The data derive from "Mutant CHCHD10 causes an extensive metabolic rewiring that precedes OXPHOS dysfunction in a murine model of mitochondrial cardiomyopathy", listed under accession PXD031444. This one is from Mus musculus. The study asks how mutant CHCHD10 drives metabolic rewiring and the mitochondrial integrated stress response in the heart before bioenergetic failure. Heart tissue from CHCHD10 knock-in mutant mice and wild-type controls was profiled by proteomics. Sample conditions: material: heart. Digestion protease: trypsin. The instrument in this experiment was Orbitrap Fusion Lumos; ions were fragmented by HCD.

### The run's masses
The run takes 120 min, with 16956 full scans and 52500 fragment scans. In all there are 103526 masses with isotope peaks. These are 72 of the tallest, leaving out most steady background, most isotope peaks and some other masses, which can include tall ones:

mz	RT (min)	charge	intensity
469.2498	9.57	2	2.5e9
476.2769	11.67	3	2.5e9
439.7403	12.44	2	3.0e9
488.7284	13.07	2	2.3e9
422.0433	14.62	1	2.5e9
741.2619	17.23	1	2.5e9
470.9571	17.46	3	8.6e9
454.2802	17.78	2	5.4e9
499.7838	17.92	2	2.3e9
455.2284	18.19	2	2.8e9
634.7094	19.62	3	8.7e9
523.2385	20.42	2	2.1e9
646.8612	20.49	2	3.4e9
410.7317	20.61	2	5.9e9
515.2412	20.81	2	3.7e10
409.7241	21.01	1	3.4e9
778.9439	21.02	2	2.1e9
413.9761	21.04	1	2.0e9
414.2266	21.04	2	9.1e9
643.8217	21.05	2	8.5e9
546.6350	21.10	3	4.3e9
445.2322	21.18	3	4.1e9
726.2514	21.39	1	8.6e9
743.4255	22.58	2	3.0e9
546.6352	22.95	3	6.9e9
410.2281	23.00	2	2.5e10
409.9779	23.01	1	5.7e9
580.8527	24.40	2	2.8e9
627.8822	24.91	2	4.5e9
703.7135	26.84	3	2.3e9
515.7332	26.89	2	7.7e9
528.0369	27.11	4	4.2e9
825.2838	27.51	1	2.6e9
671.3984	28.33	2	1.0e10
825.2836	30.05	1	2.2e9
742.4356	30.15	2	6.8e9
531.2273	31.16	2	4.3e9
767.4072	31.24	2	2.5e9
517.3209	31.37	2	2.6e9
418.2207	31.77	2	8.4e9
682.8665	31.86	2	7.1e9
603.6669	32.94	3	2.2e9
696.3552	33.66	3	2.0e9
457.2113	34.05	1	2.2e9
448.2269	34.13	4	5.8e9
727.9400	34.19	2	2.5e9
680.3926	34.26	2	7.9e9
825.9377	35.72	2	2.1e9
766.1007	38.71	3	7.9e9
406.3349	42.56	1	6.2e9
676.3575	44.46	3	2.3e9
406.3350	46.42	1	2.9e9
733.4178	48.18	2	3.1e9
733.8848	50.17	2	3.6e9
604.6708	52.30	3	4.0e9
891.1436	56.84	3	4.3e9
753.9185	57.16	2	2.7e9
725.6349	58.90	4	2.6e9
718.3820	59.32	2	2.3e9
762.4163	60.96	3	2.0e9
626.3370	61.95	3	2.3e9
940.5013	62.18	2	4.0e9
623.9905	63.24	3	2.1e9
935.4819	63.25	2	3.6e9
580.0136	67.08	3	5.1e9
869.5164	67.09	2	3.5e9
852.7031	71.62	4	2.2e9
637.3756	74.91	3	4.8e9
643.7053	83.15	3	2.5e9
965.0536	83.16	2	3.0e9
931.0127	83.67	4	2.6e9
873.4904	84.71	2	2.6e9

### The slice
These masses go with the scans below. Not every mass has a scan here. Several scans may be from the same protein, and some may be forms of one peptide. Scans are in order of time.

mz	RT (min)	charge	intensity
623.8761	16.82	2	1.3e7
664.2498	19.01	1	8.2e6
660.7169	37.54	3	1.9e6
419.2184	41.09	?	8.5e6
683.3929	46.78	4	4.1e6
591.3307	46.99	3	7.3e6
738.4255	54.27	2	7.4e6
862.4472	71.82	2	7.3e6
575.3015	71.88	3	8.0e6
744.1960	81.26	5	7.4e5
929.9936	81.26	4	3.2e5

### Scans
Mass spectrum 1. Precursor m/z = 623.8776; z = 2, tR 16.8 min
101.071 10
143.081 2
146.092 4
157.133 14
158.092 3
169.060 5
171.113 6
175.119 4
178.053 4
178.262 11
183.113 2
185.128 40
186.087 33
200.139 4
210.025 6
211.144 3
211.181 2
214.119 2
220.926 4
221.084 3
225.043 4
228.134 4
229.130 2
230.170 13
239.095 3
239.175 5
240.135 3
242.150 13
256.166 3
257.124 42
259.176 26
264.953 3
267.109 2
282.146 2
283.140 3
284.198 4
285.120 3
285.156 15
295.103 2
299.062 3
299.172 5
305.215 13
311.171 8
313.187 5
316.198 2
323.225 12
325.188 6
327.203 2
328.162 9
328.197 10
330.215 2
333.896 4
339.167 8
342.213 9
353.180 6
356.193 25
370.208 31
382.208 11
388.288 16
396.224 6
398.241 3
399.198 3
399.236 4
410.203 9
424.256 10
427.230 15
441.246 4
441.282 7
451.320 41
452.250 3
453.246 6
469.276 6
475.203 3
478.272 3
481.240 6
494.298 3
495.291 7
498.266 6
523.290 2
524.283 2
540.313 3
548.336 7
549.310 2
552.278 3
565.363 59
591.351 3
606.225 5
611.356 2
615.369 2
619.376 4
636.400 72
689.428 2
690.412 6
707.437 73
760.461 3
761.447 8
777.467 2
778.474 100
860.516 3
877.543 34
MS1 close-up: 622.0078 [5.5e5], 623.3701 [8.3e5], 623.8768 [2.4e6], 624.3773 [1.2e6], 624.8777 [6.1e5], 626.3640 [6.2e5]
ID: IAGQVAAANK(tmtpro) (confidence 0.99)
From: Small ribosomal subunit protein eS19 (Rps19, Q9CZX8)
Matched peaks: immonium Q = 101.071; int. AA = 143.081; a2+ = 157.133; int. GQ-CO = 158.092; int. VA = 171.113; b2+ = 185.128; int. GQ = 186.087; int. QV-CO = 200.139; int. AAA = 214.119; int. QV = 228.134; b3+ = 242.150; int. AGQ = 257.124; int. GQV = 285.156; int. QVA = 299.172; intact tag = 305.215; int. VAAA = 313.187; int. AAAN = 328.162; a4+ = 342.213; b4-NH3+ = 353.180; int. AGQV = 356.193; b4+ = 370.208; a5+ = 441.282; y1+ = 451.320; b5-NH3+ = 452.250; b5+ = 469.276; b6-NH3+ = 523.290; b6+ = 540.313; y2-NH3+ = 548.336; y2+ = 565.363; b7+ = 611.356; y3-NH3+ = 619.376; y3+ = 636.400; y4-H2O+ = 689.428; y4-NH3+ = 690.412; y4+ = 707.437; y5-NH3+ = 761.447; y5+ = 778.474; y6-NH3+ = 860.516; y6+ = 877.543

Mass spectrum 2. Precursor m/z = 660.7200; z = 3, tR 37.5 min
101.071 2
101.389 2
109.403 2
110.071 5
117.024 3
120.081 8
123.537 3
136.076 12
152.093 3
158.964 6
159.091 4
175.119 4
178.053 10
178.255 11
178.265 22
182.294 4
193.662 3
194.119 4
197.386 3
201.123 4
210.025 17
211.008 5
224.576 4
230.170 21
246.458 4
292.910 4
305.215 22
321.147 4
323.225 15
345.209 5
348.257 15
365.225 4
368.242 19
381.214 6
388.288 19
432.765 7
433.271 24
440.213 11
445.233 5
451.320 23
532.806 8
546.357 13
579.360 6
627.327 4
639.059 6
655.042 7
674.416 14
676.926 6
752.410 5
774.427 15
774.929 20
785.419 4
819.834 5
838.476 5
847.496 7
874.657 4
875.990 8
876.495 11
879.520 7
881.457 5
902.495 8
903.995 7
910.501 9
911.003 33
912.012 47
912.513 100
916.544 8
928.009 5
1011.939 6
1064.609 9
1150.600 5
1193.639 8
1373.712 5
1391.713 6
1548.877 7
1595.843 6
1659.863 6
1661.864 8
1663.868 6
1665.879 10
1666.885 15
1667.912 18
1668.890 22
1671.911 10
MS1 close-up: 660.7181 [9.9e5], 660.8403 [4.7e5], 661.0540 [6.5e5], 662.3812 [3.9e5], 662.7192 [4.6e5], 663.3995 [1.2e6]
ID: (tmtpro)-QLQLEAEEQRK(tmtpro) (confidence 0.99)
From: Leucine-rich repeat-containing protein 47 (Lrrc47, Q505F5)
Matched peaks: immonium Q = 101.071; intact tag = 305.215; y3++ = 368.242; y4++ = 432.765; b1+ = 433.271; y1+ = 451.320; y6++ = 532.806; b2+ = 546.357; parent-NH3+++ = 655.042; b3+ = 674.416; y10++ = 774.427; y10++ 13C = 774.929; y4-NH3+ = 847.496; b5+ = 916.544; y6+ = 1064.609; y7+ = 1193.639; b9+ = 1373.712

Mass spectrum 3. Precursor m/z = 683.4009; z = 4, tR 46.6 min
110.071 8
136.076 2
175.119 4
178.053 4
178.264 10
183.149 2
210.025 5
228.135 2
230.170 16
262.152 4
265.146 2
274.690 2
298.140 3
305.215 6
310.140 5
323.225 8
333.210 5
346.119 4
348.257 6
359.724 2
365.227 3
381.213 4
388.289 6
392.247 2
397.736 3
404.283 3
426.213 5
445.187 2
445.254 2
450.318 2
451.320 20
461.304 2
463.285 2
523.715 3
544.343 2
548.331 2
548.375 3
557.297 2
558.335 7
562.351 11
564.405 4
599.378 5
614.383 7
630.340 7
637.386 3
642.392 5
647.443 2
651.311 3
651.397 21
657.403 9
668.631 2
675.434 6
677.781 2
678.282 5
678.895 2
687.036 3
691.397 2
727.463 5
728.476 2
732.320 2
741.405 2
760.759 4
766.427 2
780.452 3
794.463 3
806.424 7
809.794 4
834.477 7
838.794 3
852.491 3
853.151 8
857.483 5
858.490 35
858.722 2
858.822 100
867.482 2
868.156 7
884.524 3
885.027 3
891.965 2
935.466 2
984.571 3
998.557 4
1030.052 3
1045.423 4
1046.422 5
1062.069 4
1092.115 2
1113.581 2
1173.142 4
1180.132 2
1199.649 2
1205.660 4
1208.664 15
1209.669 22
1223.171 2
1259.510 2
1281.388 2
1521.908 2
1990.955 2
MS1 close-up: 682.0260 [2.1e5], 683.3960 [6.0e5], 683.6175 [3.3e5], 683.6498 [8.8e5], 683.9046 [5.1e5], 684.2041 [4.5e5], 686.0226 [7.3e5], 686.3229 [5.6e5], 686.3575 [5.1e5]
ID: unidentified

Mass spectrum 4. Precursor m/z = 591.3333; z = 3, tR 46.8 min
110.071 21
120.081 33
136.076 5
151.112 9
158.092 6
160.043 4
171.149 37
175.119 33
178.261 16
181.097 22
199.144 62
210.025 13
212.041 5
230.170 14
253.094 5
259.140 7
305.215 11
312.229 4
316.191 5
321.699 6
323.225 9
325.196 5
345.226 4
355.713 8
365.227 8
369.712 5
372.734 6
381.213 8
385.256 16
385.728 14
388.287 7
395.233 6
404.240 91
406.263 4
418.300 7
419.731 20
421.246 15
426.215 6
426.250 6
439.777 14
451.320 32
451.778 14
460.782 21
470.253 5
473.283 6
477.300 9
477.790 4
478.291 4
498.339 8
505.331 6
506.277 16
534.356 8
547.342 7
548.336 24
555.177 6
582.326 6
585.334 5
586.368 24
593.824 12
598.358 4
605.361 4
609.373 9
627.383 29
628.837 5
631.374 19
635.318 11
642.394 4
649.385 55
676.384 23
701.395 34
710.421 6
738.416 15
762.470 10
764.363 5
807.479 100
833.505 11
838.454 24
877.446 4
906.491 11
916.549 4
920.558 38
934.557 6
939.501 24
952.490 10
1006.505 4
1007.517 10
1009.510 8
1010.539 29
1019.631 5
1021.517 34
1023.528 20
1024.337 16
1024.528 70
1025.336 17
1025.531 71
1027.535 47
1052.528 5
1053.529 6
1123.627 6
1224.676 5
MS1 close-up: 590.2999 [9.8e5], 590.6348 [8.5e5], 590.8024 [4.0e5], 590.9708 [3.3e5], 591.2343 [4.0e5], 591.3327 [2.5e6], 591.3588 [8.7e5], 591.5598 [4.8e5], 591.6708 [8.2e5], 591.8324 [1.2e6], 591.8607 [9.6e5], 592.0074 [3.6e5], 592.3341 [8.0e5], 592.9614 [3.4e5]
ID: (tmtpro)-TAATIATHDLQAVR (confidence 0.90)
From: Leucine-rich repeat-containing protein 47 (Lrrc47, Q505F5)
Matched peaks: immonium H = 110.071; y1-NH3+ = 158.092; y1+ = 175.119; intact tag = 305.215; y3+ = 345.226; b1+ = 406.263; y7++ = 419.731; y8++ = 470.253; y4+ = 473.283; b2+ = 477.300; b3+ = 548.336; parent-H2O+++ = 585.334; y5+ = 586.368; b9++ = 593.824; b4-H2O+ = 631.374; b4+ = 649.385; y6+ = 701.395; b5+ = 762.470; b6+ = 833.505; y7+ = 838.454; b7-H2O+ = 916.549; b7+ = 934.557; y8+ = 939.501; y9+ = 1010.539; y10+ = 1123.627; y11+ = 1224.676

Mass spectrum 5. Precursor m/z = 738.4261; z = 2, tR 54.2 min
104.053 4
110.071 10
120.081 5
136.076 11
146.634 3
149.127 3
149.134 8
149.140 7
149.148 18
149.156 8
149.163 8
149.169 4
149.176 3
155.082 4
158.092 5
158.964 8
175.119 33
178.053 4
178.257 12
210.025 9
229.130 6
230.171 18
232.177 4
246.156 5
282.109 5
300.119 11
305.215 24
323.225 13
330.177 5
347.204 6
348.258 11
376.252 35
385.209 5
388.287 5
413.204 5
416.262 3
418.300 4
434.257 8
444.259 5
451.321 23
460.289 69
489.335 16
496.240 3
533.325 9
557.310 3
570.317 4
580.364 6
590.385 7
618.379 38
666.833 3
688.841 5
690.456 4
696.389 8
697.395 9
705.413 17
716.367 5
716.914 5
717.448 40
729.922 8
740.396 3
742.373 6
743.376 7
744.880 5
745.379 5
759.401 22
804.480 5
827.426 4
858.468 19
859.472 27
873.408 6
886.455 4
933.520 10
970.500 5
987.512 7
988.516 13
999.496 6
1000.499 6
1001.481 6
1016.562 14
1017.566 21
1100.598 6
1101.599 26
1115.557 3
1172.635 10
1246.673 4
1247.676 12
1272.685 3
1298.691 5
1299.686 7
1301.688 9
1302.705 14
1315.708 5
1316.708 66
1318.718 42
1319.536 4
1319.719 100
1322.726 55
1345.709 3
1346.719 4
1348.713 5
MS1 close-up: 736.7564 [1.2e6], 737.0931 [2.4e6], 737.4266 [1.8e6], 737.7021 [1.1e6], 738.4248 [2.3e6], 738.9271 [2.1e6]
ID: (tmtpro)-ALEVPSDITAR (confidence 0.99)
From: Growth factor receptor-bound protein 14 (Grb14, Q9JLM9)
Matched peaks: y1-NH3+ = 158.092; y1+ = 175.119; y2-NH3+ = 229.130; y2+ = 246.156; int. PSD-H2O = 282.109; int. PSD = 300.119; intact tag = 305.215; y3-NH3+ = 330.177; y3+ = 347.204; a1+ = 348.258; b1+ = 376.252; int. EVPS = 413.204; y4+ = 460.289; b2+ = 489.335; y5-H2O+ = 557.310; a3+ = 590.385; b3+ = 618.379; b4+ = 717.448; y7-NH3+ = 742.373; y7+ = 759.401; y8+ = 858.468; y9+ = 987.512; b7+ = 1016.562; y10+ = 1100.598

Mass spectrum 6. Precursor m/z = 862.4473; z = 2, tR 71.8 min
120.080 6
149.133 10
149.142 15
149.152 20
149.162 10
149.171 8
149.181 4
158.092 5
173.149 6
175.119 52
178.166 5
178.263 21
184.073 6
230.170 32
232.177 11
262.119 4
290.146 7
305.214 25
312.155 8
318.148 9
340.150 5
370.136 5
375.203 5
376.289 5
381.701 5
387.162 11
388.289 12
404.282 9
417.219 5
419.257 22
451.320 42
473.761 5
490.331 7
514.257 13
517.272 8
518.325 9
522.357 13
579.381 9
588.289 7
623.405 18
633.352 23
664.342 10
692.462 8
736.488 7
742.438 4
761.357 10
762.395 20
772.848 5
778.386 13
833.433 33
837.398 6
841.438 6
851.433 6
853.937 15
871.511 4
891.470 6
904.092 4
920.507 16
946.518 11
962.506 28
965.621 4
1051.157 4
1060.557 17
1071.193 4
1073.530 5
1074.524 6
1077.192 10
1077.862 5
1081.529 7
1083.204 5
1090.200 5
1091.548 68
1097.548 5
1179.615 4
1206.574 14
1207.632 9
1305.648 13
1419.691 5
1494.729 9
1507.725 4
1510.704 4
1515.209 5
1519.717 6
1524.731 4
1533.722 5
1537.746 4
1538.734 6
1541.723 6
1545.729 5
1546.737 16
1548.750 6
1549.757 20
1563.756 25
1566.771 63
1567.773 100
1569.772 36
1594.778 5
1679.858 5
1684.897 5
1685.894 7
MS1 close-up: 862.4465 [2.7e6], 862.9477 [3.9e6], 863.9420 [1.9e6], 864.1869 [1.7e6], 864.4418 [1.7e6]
ID: (tmtpro)-NVDEAINFINDR (confidence 0.90)
From: Aldehyde dehydrogenase family 3 member A2 (Aldh3a2, P47740)
Matched peaks: immonium F = 120.080; y1-NH3+ = 158.092; y1+ = 175.119; y2+ = 290.146; intact tag = 305.214; int. INF = 375.203; y3-NH3+ = 387.162; b1+ = 419.257; a2+ = 490.331; y4+ = 517.272; b2+ = 518.325; b3+ = 633.352; y5+ = 664.342; y6-NH3+ = 761.357; b4+ = 762.395; y6+ = 778.386; b5+ = 833.433; parent-NH3++ = 853.937; y7+ = 891.470; b6+ = 946.518; y8+ = 962.506; b7+ = 1060.557; y9-H2O+ = 1073.530; y9-NH3+ = 1074.524; y9+ = 1091.548; y10+ = 1206.574; b8+ = 1207.632; y11+ = 1305.648

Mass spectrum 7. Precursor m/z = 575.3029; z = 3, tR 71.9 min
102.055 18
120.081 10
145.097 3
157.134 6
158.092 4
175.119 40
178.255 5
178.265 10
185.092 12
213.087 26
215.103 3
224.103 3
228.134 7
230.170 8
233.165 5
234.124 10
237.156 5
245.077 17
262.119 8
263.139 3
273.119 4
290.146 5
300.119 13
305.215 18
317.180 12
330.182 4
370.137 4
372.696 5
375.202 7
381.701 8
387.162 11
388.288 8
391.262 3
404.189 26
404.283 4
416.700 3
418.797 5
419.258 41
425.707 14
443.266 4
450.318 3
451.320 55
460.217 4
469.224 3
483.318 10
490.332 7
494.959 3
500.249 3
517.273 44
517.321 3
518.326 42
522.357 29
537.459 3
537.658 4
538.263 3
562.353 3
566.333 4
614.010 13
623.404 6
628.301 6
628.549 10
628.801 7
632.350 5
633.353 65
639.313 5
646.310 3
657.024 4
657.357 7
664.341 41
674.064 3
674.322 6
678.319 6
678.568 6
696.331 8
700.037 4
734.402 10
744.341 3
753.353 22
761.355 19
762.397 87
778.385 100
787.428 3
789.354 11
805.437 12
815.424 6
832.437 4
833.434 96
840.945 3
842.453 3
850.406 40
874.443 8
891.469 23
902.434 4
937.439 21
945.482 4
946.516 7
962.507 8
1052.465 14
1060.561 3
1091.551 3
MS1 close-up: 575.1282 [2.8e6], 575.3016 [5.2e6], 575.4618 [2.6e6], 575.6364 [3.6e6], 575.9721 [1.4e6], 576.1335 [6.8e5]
The same neutral mass as scan 6, in a different charge state and at about the same time. The peaks in common include scan 6's y1+, y2+, y4+, y5+, y6+, y7+, y8+ and y9+.
ID: (tmtpro)-NVDEAINFINDR (confidence 0.99)
From: Aldehyde dehydrogenase family 3 member A2 (Aldh3a2, P47740)
Matched peaks: immonium E = 102.055; immonium F = 120.081; y1-NH3+ = 158.092; y1+ = 175.119; int. VD = 215.103; int. IN = 228.134; int. NF-CO = 234.124; int. DE = 245.077; int. NF = 262.119; y2-NH3+ = 273.119; y2+ = 290.146; intact tag = 305.215; int. INF = 375.202; y3-NH3+ = 387.162; a1+ = 391.262; y3+ = 404.189; b1+ = 419.258; a2+ = 490.332; y4-NH3+ = 500.249; y4+ = 517.273; b2+ = 518.326; b3+ = 633.353; y5+ = 664.341; a4+ = 734.402; y6-NH3+ = 761.355; b4+ = 762.397; y6+ = 778.385; a5+ = 805.437; b5-H2O+ = 815.424; b5+ = 833.434; y7-NH3+ = 874.443; y7+ = 891.469; y8-NH3+ = 945.482; b6+ = 946.516; y8+ = 962.507; b7+ = 1060.561; y9+ = 1091.551

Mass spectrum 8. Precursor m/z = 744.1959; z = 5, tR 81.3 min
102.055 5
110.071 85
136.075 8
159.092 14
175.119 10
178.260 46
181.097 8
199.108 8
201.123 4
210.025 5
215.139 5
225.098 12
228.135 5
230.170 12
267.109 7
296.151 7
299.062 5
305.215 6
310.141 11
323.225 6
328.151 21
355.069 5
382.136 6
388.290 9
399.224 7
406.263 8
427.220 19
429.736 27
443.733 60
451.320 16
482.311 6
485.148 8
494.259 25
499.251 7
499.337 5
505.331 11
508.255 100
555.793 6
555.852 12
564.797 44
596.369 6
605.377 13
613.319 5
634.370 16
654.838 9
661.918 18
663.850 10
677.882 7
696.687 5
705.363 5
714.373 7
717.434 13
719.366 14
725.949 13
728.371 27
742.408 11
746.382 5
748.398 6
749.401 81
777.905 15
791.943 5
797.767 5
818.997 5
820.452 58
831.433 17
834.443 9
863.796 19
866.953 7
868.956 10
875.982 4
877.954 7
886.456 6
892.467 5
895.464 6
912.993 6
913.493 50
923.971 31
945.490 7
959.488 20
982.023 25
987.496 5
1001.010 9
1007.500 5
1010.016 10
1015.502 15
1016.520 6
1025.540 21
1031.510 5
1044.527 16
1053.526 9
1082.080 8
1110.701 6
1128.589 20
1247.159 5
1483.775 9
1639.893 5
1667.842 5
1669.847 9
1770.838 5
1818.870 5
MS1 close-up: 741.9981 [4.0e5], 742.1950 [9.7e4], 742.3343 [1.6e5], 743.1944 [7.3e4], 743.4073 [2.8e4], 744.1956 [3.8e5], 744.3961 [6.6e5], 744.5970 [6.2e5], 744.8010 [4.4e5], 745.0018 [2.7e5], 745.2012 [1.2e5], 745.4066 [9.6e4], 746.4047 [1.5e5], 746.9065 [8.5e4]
ID: (tmtpro)-TVEDHELPTEVLSHWGVEEDNK(tmtpro)LYLR (confidence 0.99)
From: Growth factor receptor-bound protein 14 (Grb14, Q9JLM9)
Matched peaks: immonium E = 102.055; immonium H = 110.071; immonium Y = 136.075; immonium W = 159.092; y1+ = 175.119; int. PT-H2O = 181.097; int. PT = 199.108; int. LS = 201.123; int. SH = 225.098; int. HE = 267.109; intact tag = 305.215; int. PTE-H2O = 310.141; int. PTE = 328.151; int. EDH = 382.136; b1+ = 406.263; int. PTEV = 427.220; b5++ = 443.733; b6-H2O++ = 499.251; b2+ = 505.331; b6++ = 508.255; b7-H2O++ = 555.793; y6++ = 555.852; b7++ = 564.797; b8++ = 613.319; b3+ = 634.370; b9-H2O++ = 654.838; b9++ = 663.850; y8++ = 677.882; b10-H2O++ = 719.366; b10++ = 728.371; y9++ = 742.408; b4+ = 749.401; b11++ = 777.905; y10++ = 791.943; y17+++ = 797.767; y11++ = 820.452; y18+++ = 831.433; b12++ = 834.443; y19+++ = 863.796; b13-H2O++ = 868.956; b13++ = 877.954; b5+ = 886.456; y12++ = 913.493; y13++ = 982.023; b6+ = 1015.502; y14++ = 1025.540; y15++ = 1082.080; y6+ = 1110.701; b7+ = 1128.589; y11+ = 1639.893

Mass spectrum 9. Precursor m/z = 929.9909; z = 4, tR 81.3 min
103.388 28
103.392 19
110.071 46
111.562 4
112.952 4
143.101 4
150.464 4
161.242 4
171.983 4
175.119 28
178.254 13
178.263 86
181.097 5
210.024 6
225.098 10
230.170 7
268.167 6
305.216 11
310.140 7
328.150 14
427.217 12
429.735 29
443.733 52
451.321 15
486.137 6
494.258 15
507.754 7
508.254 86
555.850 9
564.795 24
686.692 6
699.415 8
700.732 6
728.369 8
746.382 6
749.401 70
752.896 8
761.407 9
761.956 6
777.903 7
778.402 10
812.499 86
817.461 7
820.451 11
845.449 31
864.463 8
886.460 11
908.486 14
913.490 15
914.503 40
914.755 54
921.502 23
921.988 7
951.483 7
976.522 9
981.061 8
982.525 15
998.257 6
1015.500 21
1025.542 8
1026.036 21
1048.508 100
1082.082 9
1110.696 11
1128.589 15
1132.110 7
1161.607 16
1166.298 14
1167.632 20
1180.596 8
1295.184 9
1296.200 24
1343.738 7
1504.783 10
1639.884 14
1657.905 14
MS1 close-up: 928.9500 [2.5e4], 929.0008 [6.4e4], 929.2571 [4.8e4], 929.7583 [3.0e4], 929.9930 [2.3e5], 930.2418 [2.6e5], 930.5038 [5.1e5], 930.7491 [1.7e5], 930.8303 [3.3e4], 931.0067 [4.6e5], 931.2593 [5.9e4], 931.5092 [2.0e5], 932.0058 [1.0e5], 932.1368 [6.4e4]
Same neutral mass as scan 8, in a different charge state and at about the same time. Shared peaks include that scan's y1+, y6+, y6++, y11+, y11++, y12++, y14++ and y15++.
ID: (tmtpro)-TVEDHELPTEVLSHWGVEEDNK(tmtpro)LYLR (confidence 0.90)
From: Growth factor receptor-bound protein 14 (Grb14, Q9JLM9)
Matched peaks: immonium H = 110.071; y1+ = 175.119; intact tag = 305.216; int. PTE-H2O = 310.140; int. PTE = 328.150; int. PTEV = 427.217; b5++ = 443.733; b6++ = 508.254; y6++ = 555.850; b7++ = 564.795; b10++ = 728.369; b4+ = 749.401; b11++ = 777.903; b11++ 13C = 778.402; y11++ = 820.451; b5+ = 886.460; y12++ = 913.490; b6+ = 1015.500; y14++ = 1025.542; y15++ = 1082.082; y6+ = 1110.696; b7+ = 1128.589; y19++ = 1295.184; y11+ = 1639.884

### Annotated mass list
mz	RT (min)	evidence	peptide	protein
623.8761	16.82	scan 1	IAGQVAAANK(tmtpro)	Rps19
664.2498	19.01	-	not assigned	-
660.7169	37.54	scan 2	(tmtpro)-QLQLEAEEQRK(tmtpro)	Lrrc47
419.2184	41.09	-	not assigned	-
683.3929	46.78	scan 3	not assigned	-
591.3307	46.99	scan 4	(tmtpro)-TAATIATHDLQAVR	Lrrc47
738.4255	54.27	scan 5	(tmtpro)-ALEVPSDITAR	Grb14
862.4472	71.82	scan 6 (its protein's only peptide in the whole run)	(tmtpro)-NVDEAINFINDR	Aldh3a2 (rests on one peptide)
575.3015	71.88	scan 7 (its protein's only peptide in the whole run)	(tmtpro)-NVDEAINFINDR	Aldh3a2 (rests on one peptide)
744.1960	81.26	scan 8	(tmtpro)-TVEDHELPTEVLSHWGVEEDNK(tmtpro)LYLR	Grb14
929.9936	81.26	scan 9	(tmtpro)-TVEDHELPTEVLSHWGVEEDNK(tmtpro)LYLR	Grb14

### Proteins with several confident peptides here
- Scans 2 and 4: 2 peptides of Leucine-rich repeat-containing protein 47 (Lrrc47, Q505F5). These scans cover residues 370-383 and 414-424 of its 581 residues.
- Scans 5, 8 and 9: 2 peptides of Growth factor receptor-bound protein 14 (Grb14, Q9JLM9). These scans cover residues 119-129 and 161-186 of its 538 residues.